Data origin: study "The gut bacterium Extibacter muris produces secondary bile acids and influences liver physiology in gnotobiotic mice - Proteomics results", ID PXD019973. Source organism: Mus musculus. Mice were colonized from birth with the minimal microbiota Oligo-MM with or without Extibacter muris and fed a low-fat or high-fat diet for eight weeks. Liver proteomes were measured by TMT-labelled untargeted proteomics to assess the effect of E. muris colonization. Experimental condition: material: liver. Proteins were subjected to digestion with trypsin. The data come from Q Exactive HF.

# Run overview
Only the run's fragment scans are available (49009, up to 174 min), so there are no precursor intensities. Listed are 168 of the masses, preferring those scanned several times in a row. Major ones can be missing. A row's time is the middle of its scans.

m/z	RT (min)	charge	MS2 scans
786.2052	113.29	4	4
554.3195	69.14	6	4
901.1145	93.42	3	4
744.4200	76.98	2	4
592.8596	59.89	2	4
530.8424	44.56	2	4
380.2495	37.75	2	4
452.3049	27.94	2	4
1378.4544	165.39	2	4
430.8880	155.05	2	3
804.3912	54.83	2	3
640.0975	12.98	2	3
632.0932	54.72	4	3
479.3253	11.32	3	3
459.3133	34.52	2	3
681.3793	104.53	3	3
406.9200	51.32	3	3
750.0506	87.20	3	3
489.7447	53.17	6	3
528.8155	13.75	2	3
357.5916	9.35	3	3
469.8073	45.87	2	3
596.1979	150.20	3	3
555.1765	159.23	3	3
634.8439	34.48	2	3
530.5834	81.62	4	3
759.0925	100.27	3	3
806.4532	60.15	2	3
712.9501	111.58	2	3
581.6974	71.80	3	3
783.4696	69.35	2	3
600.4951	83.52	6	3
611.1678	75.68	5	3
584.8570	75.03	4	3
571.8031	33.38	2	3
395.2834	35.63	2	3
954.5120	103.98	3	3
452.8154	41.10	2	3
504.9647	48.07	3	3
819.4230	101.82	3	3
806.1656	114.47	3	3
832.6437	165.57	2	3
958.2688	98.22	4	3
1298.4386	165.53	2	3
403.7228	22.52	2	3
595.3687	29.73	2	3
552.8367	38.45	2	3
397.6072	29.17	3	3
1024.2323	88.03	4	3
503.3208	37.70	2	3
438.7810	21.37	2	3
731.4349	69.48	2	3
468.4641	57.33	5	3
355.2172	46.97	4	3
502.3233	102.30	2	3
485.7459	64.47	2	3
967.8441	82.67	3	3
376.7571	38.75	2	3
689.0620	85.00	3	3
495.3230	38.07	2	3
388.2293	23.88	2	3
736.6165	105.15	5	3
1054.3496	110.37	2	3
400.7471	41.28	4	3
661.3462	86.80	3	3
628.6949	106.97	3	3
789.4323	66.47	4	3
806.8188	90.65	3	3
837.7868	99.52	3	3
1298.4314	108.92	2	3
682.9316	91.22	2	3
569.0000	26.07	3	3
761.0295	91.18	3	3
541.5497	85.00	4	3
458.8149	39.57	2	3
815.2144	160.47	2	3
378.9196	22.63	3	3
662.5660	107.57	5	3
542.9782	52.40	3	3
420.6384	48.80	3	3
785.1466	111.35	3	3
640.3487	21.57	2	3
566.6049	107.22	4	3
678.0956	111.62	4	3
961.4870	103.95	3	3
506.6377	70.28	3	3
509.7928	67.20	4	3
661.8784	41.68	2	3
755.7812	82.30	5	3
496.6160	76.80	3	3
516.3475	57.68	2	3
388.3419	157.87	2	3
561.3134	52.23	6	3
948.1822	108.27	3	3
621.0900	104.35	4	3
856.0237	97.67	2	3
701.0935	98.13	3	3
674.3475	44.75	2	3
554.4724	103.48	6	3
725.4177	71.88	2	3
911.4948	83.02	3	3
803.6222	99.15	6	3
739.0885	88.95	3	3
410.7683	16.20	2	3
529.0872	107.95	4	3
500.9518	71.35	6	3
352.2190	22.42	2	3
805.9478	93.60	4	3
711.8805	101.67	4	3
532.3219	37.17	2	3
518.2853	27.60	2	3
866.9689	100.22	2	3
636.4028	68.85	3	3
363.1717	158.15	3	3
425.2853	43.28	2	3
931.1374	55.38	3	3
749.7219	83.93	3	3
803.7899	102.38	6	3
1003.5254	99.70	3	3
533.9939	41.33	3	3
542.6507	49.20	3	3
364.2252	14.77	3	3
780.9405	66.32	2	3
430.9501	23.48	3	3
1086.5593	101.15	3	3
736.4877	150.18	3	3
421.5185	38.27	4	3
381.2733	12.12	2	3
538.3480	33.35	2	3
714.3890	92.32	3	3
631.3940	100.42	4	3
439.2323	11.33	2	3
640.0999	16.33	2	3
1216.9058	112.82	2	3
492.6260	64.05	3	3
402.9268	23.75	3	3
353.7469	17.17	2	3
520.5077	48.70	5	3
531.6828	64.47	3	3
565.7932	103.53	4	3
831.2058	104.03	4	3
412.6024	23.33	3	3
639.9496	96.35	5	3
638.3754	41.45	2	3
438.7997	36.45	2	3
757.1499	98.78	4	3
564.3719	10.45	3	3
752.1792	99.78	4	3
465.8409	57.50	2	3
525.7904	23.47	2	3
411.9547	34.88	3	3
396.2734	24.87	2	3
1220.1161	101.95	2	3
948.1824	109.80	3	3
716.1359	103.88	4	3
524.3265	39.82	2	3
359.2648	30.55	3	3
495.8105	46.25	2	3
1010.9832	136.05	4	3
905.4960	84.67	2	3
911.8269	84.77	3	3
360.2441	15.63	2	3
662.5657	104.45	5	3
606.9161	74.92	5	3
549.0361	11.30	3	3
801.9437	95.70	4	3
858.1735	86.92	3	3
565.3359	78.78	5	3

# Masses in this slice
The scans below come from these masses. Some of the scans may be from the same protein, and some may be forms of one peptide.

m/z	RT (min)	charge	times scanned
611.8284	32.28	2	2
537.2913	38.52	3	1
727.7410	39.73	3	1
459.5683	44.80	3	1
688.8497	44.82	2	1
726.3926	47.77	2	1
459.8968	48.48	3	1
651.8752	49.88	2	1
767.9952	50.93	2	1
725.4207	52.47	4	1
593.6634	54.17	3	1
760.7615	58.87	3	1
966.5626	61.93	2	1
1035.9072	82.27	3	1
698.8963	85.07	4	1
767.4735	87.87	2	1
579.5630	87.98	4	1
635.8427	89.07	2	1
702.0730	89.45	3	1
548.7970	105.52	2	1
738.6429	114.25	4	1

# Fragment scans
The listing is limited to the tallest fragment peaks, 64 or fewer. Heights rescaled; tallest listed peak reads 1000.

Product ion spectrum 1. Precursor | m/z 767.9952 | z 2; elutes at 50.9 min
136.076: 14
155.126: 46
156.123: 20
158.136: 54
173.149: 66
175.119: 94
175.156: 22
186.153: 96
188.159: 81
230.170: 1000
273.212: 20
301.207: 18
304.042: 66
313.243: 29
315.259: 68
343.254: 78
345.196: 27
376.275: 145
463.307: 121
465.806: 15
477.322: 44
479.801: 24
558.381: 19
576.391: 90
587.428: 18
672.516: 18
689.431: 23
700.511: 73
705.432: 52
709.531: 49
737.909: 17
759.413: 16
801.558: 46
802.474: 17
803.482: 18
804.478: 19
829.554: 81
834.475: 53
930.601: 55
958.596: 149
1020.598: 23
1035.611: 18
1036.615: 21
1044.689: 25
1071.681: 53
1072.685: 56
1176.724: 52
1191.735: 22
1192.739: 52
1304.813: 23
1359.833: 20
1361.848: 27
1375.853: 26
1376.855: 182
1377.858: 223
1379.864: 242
Likeliest peptide: [TMT6plex]-LK[TMT6plex]EEISK[TMT6plex] selected as M+1, secure, 99%
Source protein: Stress-70 protein, mitochondrial (Hspa9, P38647)
Marked peaks: 376.275 is y1, 463.307 is y2, 576.391 is y3, 705.432 is y4, 834.475 is y5, 1191.735 is y6, 343.254 is b1, 700.511 is b2, 829.554 is b3, 958.596 is b4, 479.801 is b4++, 1071.681 is b5, 558.381 is y3-H2O, 315.259 is a1, 672.516 is a2, 801.558 is a3, 930.601 is a4, 230.170 is tag ion, 1072.685 is b5 isotope, 1192.739 is y6 isotope

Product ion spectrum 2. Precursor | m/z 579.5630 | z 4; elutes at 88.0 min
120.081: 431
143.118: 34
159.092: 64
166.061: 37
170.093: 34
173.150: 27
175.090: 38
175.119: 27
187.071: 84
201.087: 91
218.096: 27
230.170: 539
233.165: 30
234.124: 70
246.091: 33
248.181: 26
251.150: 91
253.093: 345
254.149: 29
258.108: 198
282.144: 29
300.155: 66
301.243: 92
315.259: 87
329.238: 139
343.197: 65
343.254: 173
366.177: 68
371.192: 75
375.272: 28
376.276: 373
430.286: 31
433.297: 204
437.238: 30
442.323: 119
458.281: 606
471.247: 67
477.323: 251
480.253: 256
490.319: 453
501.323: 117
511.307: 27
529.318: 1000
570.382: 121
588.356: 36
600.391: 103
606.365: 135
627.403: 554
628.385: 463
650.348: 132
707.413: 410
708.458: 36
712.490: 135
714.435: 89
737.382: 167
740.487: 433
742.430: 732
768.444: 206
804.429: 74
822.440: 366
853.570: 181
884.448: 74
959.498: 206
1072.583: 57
Likeliest peptide: [TMT6plex]-VEAVNMAEGIIHDTETK[TMT6plex], secure, 99%
Source protein: Stress-70 protein, mitochondrial (Hspa9, P38647)
Marked peaks: 376.276 is y1, 477.323 is y2, 606.365 is y3, 707.413 is y4, 822.440 is y5, 959.498 is y6, 480.253 is y6++, 1072.583 is y7, 329.238 is b1, 458.281 is b2, 529.318 is b3, 628.385 is b4, 742.430 is b5, 588.356 is y3-H2O, 804.429 is y5-H2O, 471.247 is y6-H2O++, 511.307 is b3-H2O, 301.243 is a1, 430.286 is a2, 501.323 is a3, 600.391 is a4, 714.435 is a5, 187.071 is EG internal, 201.087 is EA internal, 218.096 is NM-CO internal, 246.091 is NM internal, 251.150 is IH internal, 253.093 is HD internal, 258.108 is AEG internal, 282.144 is EAV-H2O internal, 300.155 is EAV internal, 366.177 is IHD internal, 371.192 is AEGI internal, 230.170 is tag ion
Probable second peptide in the scan: [TMT6plex]-LVQGILFSC[Carbamidomethyl]GGK[TMT6plex] (3+, m/z 579.68): 433.297 is y2, 442.323 is b2, 490.319 is y3, 570.382 is b3, 627.403 is b4, 650.348 is y4, 737.382 is y5, 740.487 is b5, 853.570 is b6, 884.448 is y6

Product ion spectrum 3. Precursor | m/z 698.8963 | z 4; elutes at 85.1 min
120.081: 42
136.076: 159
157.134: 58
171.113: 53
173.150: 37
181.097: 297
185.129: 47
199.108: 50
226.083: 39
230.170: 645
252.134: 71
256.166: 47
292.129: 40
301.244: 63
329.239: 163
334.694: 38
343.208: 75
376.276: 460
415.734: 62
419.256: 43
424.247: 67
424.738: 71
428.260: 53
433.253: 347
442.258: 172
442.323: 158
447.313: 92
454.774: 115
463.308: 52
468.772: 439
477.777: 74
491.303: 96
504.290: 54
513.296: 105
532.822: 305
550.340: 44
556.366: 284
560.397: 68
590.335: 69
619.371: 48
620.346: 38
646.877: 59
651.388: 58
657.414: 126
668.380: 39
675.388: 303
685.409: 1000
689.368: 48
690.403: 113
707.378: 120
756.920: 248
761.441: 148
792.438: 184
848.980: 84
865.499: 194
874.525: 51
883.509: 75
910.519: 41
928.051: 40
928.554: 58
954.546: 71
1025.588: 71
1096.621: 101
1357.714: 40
Likeliest peptide: [TMT6plex]-VINEPTAAALAYGLDK[TMT6plex]SEDK[TMT6plex], secure, 99%
Source protein: Stress-70 protein, mitochondrial (Hspa9, P38647)
Marked peaks: 376.276 is y1, 491.303 is y2, 620.346 is y3, 707.378 is y4, 532.822 is y5++, 590.335 is y6++, 646.877 is y7++, 675.388 is y8++, 756.920 is y9++, 792.438 is y10++, 848.980 is y11++, 329.239 is b1, 442.323 is b2, 556.366 is b3, 685.409 is b4, 883.509 is b6, 954.546 is b7, 1025.588 is b8, 1096.621 is b9, 689.368 is y4-H2O, 668.380 is b4-NH3, 865.499 is b6-H2O, 301.244 is a1, 657.414 is a4, 157.134 is AL-CO internal, 171.113 is GL internal, 181.097 is PT-H2O internal, 185.129 is AL internal, 199.108 is PT internal, 256.166 is AAL internal, 292.129 is AYG internal, 136.076 is Imm-Y, 230.170 is tag ion

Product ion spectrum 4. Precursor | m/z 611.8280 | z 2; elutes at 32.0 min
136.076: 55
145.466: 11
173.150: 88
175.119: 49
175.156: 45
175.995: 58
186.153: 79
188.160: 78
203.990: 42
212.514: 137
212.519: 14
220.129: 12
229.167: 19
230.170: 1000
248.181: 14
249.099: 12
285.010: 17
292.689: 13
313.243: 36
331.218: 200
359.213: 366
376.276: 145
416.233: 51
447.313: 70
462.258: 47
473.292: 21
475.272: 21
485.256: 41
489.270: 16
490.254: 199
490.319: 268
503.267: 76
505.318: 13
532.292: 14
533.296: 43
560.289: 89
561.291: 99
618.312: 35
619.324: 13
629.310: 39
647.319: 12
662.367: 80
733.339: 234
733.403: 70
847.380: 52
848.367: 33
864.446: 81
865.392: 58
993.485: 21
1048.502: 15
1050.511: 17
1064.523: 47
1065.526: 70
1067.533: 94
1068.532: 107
Likeliest peptide: [TMT6plex]-EMAGDNK[TMT6plex], secure, 99%
Source protein: Stress-70 protein, mitochondrial (Hspa9, P38647)
Marked peaks: 376.276 is y1, 490.319 is y2, 662.367 is y4, 733.403 is y5, 864.446 is y6, 359.213 is b1, 490.254 is b2, 561.291 is b3, 618.312 is b4, 733.339 is b5, 847.380 is b6, 473.292 is y2-NH3, 331.218 is a1, 462.258 is a2, 533.296 is a3, 230.170 is tag ion

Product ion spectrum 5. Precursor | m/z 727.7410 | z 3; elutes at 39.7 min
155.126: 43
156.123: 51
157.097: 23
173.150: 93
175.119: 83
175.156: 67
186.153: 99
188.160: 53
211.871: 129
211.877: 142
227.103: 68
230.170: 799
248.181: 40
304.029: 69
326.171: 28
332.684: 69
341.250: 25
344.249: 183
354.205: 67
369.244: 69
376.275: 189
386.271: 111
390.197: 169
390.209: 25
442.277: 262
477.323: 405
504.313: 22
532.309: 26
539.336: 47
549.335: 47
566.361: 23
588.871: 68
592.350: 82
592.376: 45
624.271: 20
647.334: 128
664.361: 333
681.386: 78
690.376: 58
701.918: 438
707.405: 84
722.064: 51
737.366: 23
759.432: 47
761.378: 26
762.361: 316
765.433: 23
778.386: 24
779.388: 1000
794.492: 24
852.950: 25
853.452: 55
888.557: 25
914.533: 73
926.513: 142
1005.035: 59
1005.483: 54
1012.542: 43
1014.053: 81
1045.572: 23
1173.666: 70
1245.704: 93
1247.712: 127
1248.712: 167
Likeliest peptide: [TMT6plex]-RYDDPEVQK[TMT6plex]DTK[TMT6plex], secure, 99%
Source protein: Stress-70 protein, mitochondrial (Hspa9, P38647)
Marked peaks: 376.275 is y1, 477.323 is y2, 592.350 is y3, 539.336 is y5++, 588.871 is y6++, 701.918 is y8++, 759.432 is y9++, 386.271 is b1, 549.335 is b2, 664.361 is b3, 332.684 is b3++, 779.388 is b4, 390.197 is b4++, 1005.483 is b6, 852.950 is b10++, 532.309 is b2-NH3, 647.334 is b3-NH3, 761.378 is b4-H2O, 762.361 is b4-NH3, 722.064 is p-NH3+++, 227.103 is PE internal, 326.171 is PEV internal, 926.513 is PEVQK[TMT6plex]D internal, 230.170 is tag ion

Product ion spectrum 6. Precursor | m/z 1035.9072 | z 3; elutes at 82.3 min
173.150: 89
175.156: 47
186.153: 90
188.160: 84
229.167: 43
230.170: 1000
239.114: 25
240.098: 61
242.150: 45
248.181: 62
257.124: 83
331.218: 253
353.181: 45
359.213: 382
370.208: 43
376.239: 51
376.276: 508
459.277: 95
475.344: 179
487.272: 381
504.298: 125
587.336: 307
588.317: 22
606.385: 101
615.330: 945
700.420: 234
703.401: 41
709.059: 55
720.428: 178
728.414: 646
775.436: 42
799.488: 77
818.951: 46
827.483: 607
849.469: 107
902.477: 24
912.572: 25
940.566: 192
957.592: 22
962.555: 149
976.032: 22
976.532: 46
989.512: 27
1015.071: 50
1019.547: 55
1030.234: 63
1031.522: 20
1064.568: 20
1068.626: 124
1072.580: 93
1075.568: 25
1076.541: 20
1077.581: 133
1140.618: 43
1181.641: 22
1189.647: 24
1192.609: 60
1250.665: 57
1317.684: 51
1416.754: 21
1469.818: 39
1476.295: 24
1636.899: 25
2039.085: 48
Likeliest peptide: [TMT6plex]-EQQIVIQSSGGLSK[TMT6plex]DDIENMVK[TMT6plex], secure, 99%
Source protein: Stress-70 protein, mitochondrial (Hspa9, P38647)
Marked peaks: 376.276 is y1, 475.344 is y2, 606.385 is y3, 720.428 is y4, 849.469 is y5, 962.555 is y6, 1077.581 is y7, 1192.609 is y8, 775.436 is y9++, 1636.899 is y10, 818.951 is y10++, 976.032 is y14++, 1019.547 is y15++, 1189.647 is y18++, 359.213 is b1, 487.272 is b2, 615.330 is b3, 728.414 is b4, 827.483 is b5, 940.566 is b6, 1068.626 is b7, 1469.818 is b12, 1015.071 is b15++, 1072.580 is b16++, 1250.665 is b19++, 703.401 is y4-NH3, 331.218 is a1, 459.277 is a2, 587.336 is a3, 700.420 is a4, 799.488 is a5, 912.572 is a6, 1030.234 is p-NH3+++, 242.150 is QI internal, 257.124 is QQ internal, 370.208 is QQI internal, 588.317 is K[TMT6plex]DD internal, 230.170 is tag ion, 976.532 is y14++ isotope

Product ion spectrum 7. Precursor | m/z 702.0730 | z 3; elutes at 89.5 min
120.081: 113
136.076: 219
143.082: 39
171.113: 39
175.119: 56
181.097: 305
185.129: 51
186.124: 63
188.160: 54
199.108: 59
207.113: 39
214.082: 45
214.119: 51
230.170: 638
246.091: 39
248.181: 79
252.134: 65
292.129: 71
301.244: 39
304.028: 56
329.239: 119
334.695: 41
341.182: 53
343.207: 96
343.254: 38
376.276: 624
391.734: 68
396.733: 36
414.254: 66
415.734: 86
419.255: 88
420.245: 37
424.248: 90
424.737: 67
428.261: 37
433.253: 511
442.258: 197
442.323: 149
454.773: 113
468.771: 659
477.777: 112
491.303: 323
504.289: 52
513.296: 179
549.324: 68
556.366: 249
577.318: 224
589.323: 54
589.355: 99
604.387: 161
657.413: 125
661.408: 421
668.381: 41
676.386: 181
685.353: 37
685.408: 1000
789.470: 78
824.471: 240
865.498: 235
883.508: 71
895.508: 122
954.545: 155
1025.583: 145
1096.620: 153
Relative to scan 3, this peptide measures about 688.36 Da lighter. Recurring here: scan 3's b3, b4, b6, b7, b8, b9, y1 and y2.
Likeliest peptide: [TMT6plex]-VINEPTAAALAYGLDK[TMT6plex], secure, 99%
Source protein: Stress-70 protein, mitochondrial (Hspa9, P38647)
Marked peaks: 376.276 is y1, 491.303 is y2, 604.387 is y3, 661.408 is y4, 824.471 is y5, 895.508 is y6, 329.239 is b1, 442.323 is b2, 556.366 is b3, 685.408 is b4, 883.508 is b6, 954.545 is b7, 1025.583 is b8, 1096.620 is b9, 668.381 is b4-NH3, 865.498 is b6-H2O, 301.244 is a1, 657.413 is a4, 143.082 is AA internal, 171.113 is GL internal, 181.097 is PT-H2O internal, 185.129 is AL internal, 199.108 is PT internal, 214.119 is AAA internal, 292.129 is AYG internal, 341.182 is PTAA internal, 136.076 is Imm-Y, 230.170 is tag ion

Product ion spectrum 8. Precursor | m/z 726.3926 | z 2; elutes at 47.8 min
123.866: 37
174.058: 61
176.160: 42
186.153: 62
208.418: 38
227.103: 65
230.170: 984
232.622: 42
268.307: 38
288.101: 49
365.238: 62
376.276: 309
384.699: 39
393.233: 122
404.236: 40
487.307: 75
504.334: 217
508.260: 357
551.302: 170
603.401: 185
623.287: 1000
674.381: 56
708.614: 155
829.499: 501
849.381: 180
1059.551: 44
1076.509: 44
Likeliest peptide: [TMT6plex]-YDDPEVQK[TMT6plex], secure, 99%
Source protein: Stress-70 protein, mitochondrial (Hspa9, P38647)
Marked peaks: 376.276 is y1, 504.334 is y2, 603.401 is y3, 829.499 is y5, 1059.551 is y7, 393.233 is b1, 508.260 is b2, 623.287 is b3, 849.381 is b5, 1076.509 is b7, 487.307 is y2-NH3, 365.238 is a1, 227.103 is PE internal, 230.170 is tag ion

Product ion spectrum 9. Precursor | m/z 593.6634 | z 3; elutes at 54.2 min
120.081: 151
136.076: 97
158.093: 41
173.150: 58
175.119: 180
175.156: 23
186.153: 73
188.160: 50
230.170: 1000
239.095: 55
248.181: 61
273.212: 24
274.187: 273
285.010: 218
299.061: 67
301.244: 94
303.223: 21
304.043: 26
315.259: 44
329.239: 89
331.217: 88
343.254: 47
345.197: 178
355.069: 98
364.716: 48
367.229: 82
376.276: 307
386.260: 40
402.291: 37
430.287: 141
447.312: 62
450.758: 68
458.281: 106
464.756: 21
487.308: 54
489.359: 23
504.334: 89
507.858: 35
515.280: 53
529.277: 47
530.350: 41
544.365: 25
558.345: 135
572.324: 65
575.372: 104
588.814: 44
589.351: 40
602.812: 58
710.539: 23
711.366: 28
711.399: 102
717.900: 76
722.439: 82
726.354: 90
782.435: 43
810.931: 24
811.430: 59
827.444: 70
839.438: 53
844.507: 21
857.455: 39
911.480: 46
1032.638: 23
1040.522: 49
Likeliest peptide: [TMT6plex]-DLNRAEEFAQK[TMT6plex], secure, 99%
Source protein: Trans-1,2-dihydrobenzene-1,2-diol dehydrogenase (Dhdh, Q9DBB8)
Marked peaks: 376.276 is y1, 504.334 is y2, 575.372 is y3, 722.439 is y4, 717.900 is y10++, 345.197 is b1, 458.281 is b2, 572.324 is b3, 364.716 is b4++, 464.756 is b6++, 529.277 is b7++, 602.812 is b8++, 487.308 is y2-NH3, 558.345 is y3-NH3, 711.399 is b4-NH3, 782.435 is b5-NH3, 911.480 is b6-NH3, 1040.522 is b7-NH3, 430.287 is a2, 120.081 is Imm-F, 230.170 is tag ion

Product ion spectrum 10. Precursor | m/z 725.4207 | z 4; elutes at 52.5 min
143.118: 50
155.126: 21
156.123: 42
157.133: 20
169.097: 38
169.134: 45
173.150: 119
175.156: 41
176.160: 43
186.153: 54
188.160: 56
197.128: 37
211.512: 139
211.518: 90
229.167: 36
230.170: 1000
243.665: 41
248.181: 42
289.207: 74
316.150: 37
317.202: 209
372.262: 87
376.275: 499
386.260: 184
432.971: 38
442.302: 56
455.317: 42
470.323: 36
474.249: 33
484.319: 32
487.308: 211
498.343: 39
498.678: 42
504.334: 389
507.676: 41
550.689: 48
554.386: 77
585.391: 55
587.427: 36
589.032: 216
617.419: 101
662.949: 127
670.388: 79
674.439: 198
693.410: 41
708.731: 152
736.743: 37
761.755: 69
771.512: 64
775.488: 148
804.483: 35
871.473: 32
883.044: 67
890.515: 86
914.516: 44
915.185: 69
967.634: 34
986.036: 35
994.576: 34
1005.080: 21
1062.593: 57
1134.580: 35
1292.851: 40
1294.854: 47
Likeliest peptide: [TMT6plex]-SPK[TMT6plex]PVK[TMT6plex]PVEDEDDTGLQK[TMT6plex], secure, 99%
Source protein: Protocadherin 1 (Pcdh1, Q8CFX3)
Marked peaks: 376.275 is y1, 504.334 is y2, 617.419 is y3, 674.439 is y4, 775.488 is y5, 890.515 is y6, 1134.580 is y8, 317.202 is b1, 771.512 is b3, 386.260 is b3++, 967.634 is b5, 484.319 is b5++, 662.949 is b6++, 442.302 is b6+++, 507.676 is b8+++, 550.689 is b9+++, 883.044 is b10++, 589.032 is b10+++, 1005.080 is b12++, 670.388 is b12+++, 1062.593 is b13++, 708.731 is b13+++, 487.308 is y2-NH3, 289.207 is a1, 169.134 is PV-CO internal, 197.128 is PV internal, 455.317 is PK[TMT6plex] internal, 554.386 is K[TMT6plex]PV internal, 230.170 is tag ion

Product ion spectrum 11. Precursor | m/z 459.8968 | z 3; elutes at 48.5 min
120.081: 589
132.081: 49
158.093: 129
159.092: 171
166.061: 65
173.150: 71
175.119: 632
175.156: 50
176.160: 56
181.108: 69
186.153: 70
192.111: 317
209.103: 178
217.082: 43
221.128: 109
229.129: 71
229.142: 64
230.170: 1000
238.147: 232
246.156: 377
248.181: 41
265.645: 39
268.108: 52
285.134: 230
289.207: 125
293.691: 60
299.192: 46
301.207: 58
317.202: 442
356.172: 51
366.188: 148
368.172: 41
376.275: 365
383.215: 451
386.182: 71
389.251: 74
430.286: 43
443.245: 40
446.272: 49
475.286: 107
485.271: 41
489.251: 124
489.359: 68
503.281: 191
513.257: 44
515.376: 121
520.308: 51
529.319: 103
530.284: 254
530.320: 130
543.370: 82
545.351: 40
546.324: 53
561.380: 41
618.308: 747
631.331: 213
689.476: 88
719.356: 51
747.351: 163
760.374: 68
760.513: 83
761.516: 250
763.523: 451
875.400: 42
Likeliest peptide: [TMT6plex]-SWN[Deamidated]ETFHAR, secure, 99%
Source protein: ATP synthase peripheral stalk subunit d, mitochondrial (Atp5pd, Q9DCX2)
Marked peaks: 175.119 is y1, 246.156 is y2, 383.215 is y3, 192.111 is y3++, 530.284 is y4, 265.645 is y4++, 631.331 is y5, 760.374 is y6, 875.400 is y7, 317.202 is b1, 503.281 is b2, 618.308 is b3, 747.351 is b4, 158.093 is y1-NH3, 229.129 is y2-NH3, 366.188 is y3-NH3, 513.257 is y4-NH3, 485.271 is b2-H2O, 289.207 is a1, 475.286 is a2, 719.356 is a4, 181.108 is HA-CO internal, 209.103 is HA internal, 285.134 is FH internal, 356.172 is FHA internal, 368.172 is TFH-H2O internal, 386.182 is TFH internal, 120.081 is Imm-F, 159.092 is Imm-W, 230.170 is tag ion

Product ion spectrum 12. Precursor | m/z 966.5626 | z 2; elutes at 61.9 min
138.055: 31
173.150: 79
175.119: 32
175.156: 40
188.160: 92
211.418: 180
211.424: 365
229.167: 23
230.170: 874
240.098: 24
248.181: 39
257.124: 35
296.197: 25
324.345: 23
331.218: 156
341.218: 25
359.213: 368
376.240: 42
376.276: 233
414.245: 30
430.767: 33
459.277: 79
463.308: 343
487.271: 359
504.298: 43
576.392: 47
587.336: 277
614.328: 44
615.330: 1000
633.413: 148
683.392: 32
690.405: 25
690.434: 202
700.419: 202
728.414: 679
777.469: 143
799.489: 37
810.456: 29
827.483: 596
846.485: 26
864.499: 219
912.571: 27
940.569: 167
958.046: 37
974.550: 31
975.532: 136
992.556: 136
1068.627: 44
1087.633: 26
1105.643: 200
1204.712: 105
Compared with scan 6, the neutral mass is about 1173.59 Da lighter. The peaks in common include that scan's b1, b2, b3, b4, b5, b6, b7 and y1. Shifted by that mass: that scan's y10 to 463.308 (y2 here).
Likeliest peptide: [TMT6plex]-EQQIVIQSSGGLSK[TMT6plex], secure, 99%
Source protein: Stress-70 protein, mitochondrial (Hspa9, P38647)
Marked peaks: 376.276 is y1, 463.308 is y2, 576.392 is y3, 633.413 is y4, 690.434 is y5, 777.469 is y6, 864.499 is y7, 992.556 is y8, 1105.643 is y9, 1204.712 is y10, 359.213 is b1, 487.271 is b2, 615.330 is b3, 728.414 is b4, 827.483 is b5, 940.569 is b6, 1068.627 is b7, 846.485 is y7-H2O, 974.550 is y8-H2O, 975.532 is y8-NH3, 1087.633 is y9-H2O, 810.456 is b5-NH3, 331.218 is a1, 459.277 is a2, 587.336 is a3, 700.419 is a4, 799.489 is a5, 912.571 is a6, 958.046 is p-NH3++, 257.124 is QQ internal, 341.218 is QIV internal, 230.170 is tag ion

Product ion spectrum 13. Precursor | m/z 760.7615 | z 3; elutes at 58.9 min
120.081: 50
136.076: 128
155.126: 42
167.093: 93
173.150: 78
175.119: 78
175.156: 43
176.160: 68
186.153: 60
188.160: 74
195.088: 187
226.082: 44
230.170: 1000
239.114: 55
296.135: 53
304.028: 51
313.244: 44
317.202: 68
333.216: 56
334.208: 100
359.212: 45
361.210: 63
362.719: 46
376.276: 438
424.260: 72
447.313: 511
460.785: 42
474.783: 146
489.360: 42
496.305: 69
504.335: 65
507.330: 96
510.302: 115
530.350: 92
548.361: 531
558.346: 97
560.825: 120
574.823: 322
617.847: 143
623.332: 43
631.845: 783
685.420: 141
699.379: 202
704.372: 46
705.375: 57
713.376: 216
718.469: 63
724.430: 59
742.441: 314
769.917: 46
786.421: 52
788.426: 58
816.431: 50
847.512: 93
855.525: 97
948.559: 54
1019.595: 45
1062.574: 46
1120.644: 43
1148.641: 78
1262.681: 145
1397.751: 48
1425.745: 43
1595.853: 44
Likeliest peptide: [TMT6plex]-MK[TMT6plex]ETAENYLGHTAK[TMT6plex], secure, 99%
Source protein: Stress-70 protein, mitochondrial (Hspa9, P38647)
Marked peaks: 376.276 is y1, 447.313 is y2, 548.361 is y3, 685.420 is y4, 742.441 is y5, 855.525 is y6, 361.210 is b1, 718.469 is b2, 847.512 is b3, 424.260 is b3++, 948.559 is b4, 474.783 is b4++, 1019.595 is b5, 510.302 is b5++, 1148.641 is b6, 574.823 is b6++, 1262.681 is b7, 631.845 is b7++, 1425.745 is b8, 713.376 is b8++, 769.917 is b9++, 1595.853 is b10, 530.350 is y3-H2O, 334.208 is y4-H2O++, 724.430 is y5-H2O, 362.719 is y5-H2O++, 623.332 is b7-NH3++, 704.372 is b8-H2O++, 333.216 is a1, 1120.644 is a6, 1397.751 is a8, 167.093 is GH-CO internal, 195.088 is GH internal, 239.114 is HT internal, 296.135 is GHT internal, 136.076 is Imm-Y, 230.170 is tag ion

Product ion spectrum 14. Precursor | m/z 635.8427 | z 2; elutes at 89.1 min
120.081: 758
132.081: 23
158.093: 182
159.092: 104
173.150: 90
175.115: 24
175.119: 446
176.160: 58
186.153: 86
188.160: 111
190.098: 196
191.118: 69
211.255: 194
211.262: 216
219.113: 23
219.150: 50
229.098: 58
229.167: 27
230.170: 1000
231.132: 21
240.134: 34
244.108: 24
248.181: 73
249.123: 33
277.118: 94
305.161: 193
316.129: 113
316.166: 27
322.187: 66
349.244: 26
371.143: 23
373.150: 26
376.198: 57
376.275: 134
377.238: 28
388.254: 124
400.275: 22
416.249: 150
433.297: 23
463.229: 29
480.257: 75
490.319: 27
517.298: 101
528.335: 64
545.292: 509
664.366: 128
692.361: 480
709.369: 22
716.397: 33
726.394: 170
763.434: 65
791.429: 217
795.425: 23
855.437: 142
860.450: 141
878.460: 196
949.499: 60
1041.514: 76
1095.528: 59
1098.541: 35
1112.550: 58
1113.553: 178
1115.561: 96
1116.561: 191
Likeliest peptide: [TMT6plex]-WEFVSAFR, secure, 99%
Source protein: Aldehyde oxidase 3 (Aox3, G3X982) (or a close relative)
Marked peaks: 175.119 is y1, 322.187 is y2, 480.257 is y4, 726.394 is y6, 855.437 is y7, 416.249 is b1, 545.292 is b2, 692.361 is b3, 791.429 is b4, 878.460 is b5, 949.499 is b6, 158.093 is y1-NH3, 305.161 is y2-NH3, 376.198 is y3-NH3, 463.229 is y4-NH3, 709.369 is y6-NH3, 860.450 is b5-H2O, 388.254 is a1, 517.298 is a2, 664.366 is a3, 763.434 is a4, 191.118 is AF-CO internal, 219.113 is AF internal, 249.123 is EF-CO internal, 277.118 is EF internal, 120.081 is Imm-F, 159.092 is Imm-W, 230.170 is tag ion

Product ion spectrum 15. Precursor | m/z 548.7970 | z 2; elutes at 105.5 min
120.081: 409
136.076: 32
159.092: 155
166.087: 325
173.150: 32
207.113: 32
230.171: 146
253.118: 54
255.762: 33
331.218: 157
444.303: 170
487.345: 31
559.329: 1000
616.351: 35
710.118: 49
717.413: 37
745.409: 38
Likeliest peptide: [TMT6plex]-TIDWVSF, secure, 99%
Source protein: ATP synthase peripheral stalk subunit d, mitochondrial (Atp5pd, Q9DCX2)
Marked peaks: 166.087 is y1, 253.118 is y2, 331.218 is b1, 444.303 is b2, 559.329 is b3, 745.409 is b4, 717.413 is a4, 120.081 is Imm-F, 159.092 is Imm-W, 230.171 is tag ion

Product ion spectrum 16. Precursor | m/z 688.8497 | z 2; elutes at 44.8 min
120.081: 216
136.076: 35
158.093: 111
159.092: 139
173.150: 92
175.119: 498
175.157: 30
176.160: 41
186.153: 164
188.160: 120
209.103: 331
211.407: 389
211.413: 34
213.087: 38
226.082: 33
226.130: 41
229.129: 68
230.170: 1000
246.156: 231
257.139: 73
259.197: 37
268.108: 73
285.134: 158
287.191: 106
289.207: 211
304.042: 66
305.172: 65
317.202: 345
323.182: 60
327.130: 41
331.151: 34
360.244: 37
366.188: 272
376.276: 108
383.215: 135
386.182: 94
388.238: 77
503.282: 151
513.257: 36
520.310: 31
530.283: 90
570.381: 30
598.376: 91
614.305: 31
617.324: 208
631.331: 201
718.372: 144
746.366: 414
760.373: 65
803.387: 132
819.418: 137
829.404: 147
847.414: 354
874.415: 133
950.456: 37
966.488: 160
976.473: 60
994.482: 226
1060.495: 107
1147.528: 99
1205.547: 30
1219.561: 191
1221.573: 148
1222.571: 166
Against scan 11, the neutral mass is about 0.98 Da lighter. Recurring here: scan 11's b1, b2, y1, y2, y3, y4, y5 and y6. Shifted by that mass: that scan's b3 to 617.324, b4 to 746.366, y7 to 874.415.
Likeliest peptide: [TMT6plex]-SWNETFHAR, secure, 99%
Source protein: ATP synthase peripheral stalk subunit d, mitochondrial (Atp5pd, Q9DCX2)
Marked peaks: 175.119 is y1, 246.156 is y2, 383.215 is y3, 530.283 is y4, 631.331 is y5, 760.373 is y6, 874.415 is y7, 1060.495 is y8, 317.202 is b1, 503.282 is b2, 617.324 is b3, 746.366 is b4, 847.414 is b5, 994.482 is b6, 158.093 is y1-NH3, 229.129 is y2-NH3, 366.188 is y3-NH3, 513.257 is y4-NH3, 614.305 is y5-NH3, 829.404 is b5-H2O, 976.473 is b6-H2O, 289.207 is a1, 718.372 is a4, 819.418 is a5, 966.488 is a6, 209.103 is HA internal, 257.139 is FH-CO internal, 285.134 is FH internal, 386.182 is TFH internal, 120.081 is Imm-F, 159.092 is Imm-W, 230.170 is tag ion

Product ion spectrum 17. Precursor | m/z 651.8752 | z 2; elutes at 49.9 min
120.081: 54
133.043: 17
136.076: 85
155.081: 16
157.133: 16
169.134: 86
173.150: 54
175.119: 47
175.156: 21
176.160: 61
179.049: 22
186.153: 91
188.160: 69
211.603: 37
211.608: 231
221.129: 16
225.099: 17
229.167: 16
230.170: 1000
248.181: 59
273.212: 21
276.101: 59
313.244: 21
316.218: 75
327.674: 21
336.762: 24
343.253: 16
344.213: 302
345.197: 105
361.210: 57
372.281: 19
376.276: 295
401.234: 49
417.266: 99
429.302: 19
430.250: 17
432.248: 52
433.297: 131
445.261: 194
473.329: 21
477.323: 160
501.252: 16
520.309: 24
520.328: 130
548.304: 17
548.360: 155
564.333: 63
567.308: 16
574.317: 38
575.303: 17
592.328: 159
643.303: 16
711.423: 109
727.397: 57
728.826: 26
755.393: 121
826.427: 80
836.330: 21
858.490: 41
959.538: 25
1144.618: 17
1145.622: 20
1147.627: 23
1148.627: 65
Likeliest peptide: [TMT6plex]-NTFYATK[TMT6plex], secure, 99%
Source protein: Stress-70 protein, mitochondrial (Hspa9, P38647)
Marked peaks: 376.276 is y1, 477.323 is y2, 548.360 is y3, 711.423 is y4, 858.490 is y5, 959.538 is y6, 344.213 is b1, 445.261 is b2, 592.328 is b3, 755.393 is b4, 826.427 is b5, 574.317 is b3-H2O, 575.303 is b3-NH3, 316.218 is a1, 417.266 is a2, 564.333 is a3, 727.397 is a4, 120.081 is Imm-F, 136.076 is Imm-Y, 230.170 is tag ion

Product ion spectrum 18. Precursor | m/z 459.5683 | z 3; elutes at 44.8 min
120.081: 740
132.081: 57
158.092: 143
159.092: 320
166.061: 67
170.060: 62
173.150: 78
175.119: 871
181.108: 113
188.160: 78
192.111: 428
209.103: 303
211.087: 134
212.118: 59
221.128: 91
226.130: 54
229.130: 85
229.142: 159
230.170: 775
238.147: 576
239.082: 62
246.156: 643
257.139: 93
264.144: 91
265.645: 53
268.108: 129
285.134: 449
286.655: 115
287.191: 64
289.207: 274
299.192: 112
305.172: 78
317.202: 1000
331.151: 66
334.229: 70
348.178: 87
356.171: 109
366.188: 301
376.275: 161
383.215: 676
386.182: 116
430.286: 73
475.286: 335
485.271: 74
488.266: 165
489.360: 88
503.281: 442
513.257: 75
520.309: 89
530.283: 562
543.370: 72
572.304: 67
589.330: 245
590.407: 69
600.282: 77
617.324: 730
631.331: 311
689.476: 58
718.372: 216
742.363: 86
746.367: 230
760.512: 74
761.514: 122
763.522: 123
The same neutral mass as scan 16, in a different charge state and at about the same time. Shared peaks include that scan's b2, b3, b4, y1, y2, y3, y4 and y5.
Likeliest peptide: [TMT6plex]-SWNETFHAR, secure, 99%
Source protein: ATP synthase peripheral stalk subunit d, mitochondrial (Atp5pd, Q9DCX2)
Marked peaks: 175.119 is y1, 246.156 is y2, 383.215 is y3, 192.111 is y3++, 530.283 is y4, 265.645 is y4++, 631.331 is y5, 317.202 is b1, 503.281 is b2, 617.324 is b3, 746.367 is b4, 158.092 is y1-NH3, 229.130 is y2-NH3, 366.188 is y3-NH3, 513.257 is y4-NH3, 742.363 is y6-H2O, 485.271 is b2-H2O, 289.207 is a1, 475.286 is a2, 589.330 is a3, 718.372 is a4, 181.108 is HA-CO internal, 209.103 is HA internal, 257.139 is FH-CO internal, 285.134 is FH internal, 356.171 is FHA internal, 386.182 is TFH internal, 120.081 is Imm-F, 159.092 is Imm-W, 230.170 is tag ion

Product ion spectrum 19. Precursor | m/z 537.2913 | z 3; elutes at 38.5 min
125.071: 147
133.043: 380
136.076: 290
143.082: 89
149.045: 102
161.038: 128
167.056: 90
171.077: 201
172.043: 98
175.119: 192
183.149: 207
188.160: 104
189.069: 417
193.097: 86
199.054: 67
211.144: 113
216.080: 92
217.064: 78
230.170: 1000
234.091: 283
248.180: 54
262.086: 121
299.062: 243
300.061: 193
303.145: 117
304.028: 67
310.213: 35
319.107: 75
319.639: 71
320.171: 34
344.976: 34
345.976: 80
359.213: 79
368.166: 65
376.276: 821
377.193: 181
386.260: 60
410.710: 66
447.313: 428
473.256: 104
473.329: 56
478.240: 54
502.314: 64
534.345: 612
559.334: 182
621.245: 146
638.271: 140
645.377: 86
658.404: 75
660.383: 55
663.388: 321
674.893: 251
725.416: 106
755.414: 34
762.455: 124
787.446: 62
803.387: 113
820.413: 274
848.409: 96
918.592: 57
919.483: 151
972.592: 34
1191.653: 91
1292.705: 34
Likeliest peptide: C[Carbamidomethyl]TGYRPIVESAK[TMT6plex], secure, 99%
Source protein: Aldehyde oxidase 3 (Aox3, G3X982)
Marked peaks: 376.276 is y1, 447.313 is y2, 534.345 is y3, 663.388 is y4, 762.455 is y5, 972.592 is y7, 674.893 is y10++, 725.416 is y11++, 262.086 is b2, 319.107 is b3, 638.271 is b5, 319.639 is b5++, 368.166 is b6++, 848.409 is b7, 645.377 is y4-H2O, 621.245 is b5-NH3, 133.043 is a1, 234.091 is a2, 820.413 is a7, 183.149 is PI-CO internal, 211.144 is PI internal, 310.213 is PIV internal, 320.171 is YR internal, 377.193 is GYR internal, 478.240 is TGYR internal, 136.076 is Imm-Y, 230.170 is tag ion

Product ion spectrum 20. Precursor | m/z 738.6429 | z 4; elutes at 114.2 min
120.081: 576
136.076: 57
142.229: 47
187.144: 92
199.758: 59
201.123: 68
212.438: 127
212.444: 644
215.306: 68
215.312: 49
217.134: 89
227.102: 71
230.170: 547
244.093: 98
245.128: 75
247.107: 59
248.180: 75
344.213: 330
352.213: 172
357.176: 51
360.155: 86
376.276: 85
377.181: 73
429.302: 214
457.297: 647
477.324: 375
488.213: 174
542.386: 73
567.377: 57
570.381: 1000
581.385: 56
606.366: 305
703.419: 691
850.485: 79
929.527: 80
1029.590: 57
Likeliest peptide: [TMT6plex]-NIIPFDQMTIDDLNEIFPETK[TMT6plex], probable, 90%
Source protein: ATP synthase peripheral stalk subunit d, mitochondrial (Atp5pd, Q9DCX2)
Marked peaks: 376.276 is y1, 477.324 is y2, 606.366 is y3, 703.419 is y4, 352.213 is y4++, 850.485 is y5, 344.213 is b1, 457.297 is b2, 570.381 is b3, 929.527 is b6, 429.302 is a2, 542.386 is a3, 217.134 is PF-CO internal, 227.102 is PE internal, 244.093 is DQ internal, 245.128 is PF internal, 357.176 is LNE internal, 360.155 is PFD internal, 488.213 is PFDQ internal, 120.081 is Imm-F, 230.170 is tag ion

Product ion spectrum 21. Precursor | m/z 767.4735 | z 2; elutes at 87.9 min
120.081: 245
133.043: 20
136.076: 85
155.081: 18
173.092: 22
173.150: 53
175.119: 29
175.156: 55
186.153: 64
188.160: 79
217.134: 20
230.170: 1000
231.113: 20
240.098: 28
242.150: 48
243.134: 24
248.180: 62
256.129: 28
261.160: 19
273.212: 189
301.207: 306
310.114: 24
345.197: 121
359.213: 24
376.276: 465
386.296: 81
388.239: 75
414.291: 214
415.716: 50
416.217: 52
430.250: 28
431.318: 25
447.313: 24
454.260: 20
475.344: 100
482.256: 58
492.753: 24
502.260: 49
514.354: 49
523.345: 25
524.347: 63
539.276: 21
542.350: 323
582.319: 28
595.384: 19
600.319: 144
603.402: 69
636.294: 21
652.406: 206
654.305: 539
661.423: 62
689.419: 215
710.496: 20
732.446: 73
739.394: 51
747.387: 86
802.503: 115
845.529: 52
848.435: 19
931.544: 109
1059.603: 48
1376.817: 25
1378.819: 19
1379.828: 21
Likeliest peptide: [TMT6plex]-ALQFLEQVK[TMT6plex], secure, 99%
Source protein: T-complex protein 1 subunit zeta (Cct6a, P80317)
Marked peaks: 376.276 is y1, 475.344 is y2, 603.402 is y3, 732.446 is y4, 845.529 is y5, 301.207 is b1, 414.291 is b2, 542.350 is b3, 689.419 is b4, 802.503 is b5, 931.544 is b6, 1059.603 is b7, 273.212 is a1, 386.296 is a2, 514.354 is a3, 661.423 is a4, 242.150 is LQ internal, 243.134 is LE internal, 261.160 is FL internal, 120.081 is Imm-F, 230.170 is tag ion

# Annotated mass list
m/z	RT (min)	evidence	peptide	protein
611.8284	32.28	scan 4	[TMT6plex]-EMAGDNK[TMT6plex]	Hspa9
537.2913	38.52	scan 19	C[Carbamidomethyl]TGYRPIVESAK[TMT6plex]	Aox3
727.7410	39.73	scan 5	[TMT6plex]-RYDDPEVQK[TMT6plex]DTK[TMT6plex]	Hspa9
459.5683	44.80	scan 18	[TMT6plex]-SWNETFHAR	Atp5pd
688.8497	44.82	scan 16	[TMT6plex]-SWNETFHAR	Atp5pd
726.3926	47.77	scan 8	[TMT6plex]-YDDPEVQK[TMT6plex]	Hspa9
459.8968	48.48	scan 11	[TMT6plex]-SWN[Deamidated]ETFHAR	Atp5pd
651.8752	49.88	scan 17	[TMT6plex]-NTFYATK[TMT6plex]	Hspa9
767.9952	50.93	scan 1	[TMT6plex]-LK[TMT6plex]EEISK[TMT6plex] selected as M+1	Hspa9
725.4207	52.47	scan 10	[TMT6plex]-SPK[TMT6plex]PVK[TMT6plex]PVEDEDDTGLQK[TMT6plex]	Pcdh1
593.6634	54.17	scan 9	[TMT6plex]-DLNRAEEFAQK[TMT6plex]	Dhdh
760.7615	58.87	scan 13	[TMT6plex]-MK[TMT6plex]ETAENYLGHTAK[TMT6plex]	Hspa9
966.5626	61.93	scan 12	[TMT6plex]-EQQIVIQSSGGLSK[TMT6plex]	Hspa9
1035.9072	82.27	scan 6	[TMT6plex]-EQQIVIQSSGGLSK[TMT6plex]DDIENMVK[TMT6plex]	Hspa9
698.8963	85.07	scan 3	[TMT6plex]-VINEPTAAALAYGLDK[TMT6plex]SEDK[TMT6plex]	Hspa9
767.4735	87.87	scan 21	[TMT6plex]-ALQFLEQVK[TMT6plex]	Cct6a
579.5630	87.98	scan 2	[TMT6plex]-VEAVNMAEGIIHDTETK[TMT6plex]	Hspa9
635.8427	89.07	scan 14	[TMT6plex]-WEFVSAFR	Aox3 (or a close relative)
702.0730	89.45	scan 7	[TMT6plex]-VINEPTAAALAYGLDK[TMT6plex]	Hspa9
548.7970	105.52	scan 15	[TMT6plex]-TIDWVSF	Atp5pd
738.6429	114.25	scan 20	[TMT6plex]-NIIPFDQMTIDDLNEIFPETK[TMT6plex]	Atp5pd

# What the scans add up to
- Scans 1, 2, 3, 4, 5, 6, 7, 8, 12, 13 and 17: 11 peptides of Stress-70 protein, mitochondrial (Hspa9, P38647). These scans cover residues 115-121, 127-138, 174-187, 219-238, 492-498, 542-563, 579-595 and 611-617 of its 679 residues.
- Scans 11, 15, 16, 18 and 20: 3 peptides of ATP synthase peripheral stalk subunit d, mitochondrial (Atp5pd, Q9DCX2). These scans cover residues 10-16, 33-41 and 124-144 of its 161 residues.
- Scans 14 and 19: 2 peptides of Aldehyde oxidase 3 (Aox3, G3X982). These scans cover residues 154-165 and 422-429 of its 1335 residues. 1 of the peptides could also come from a close relative.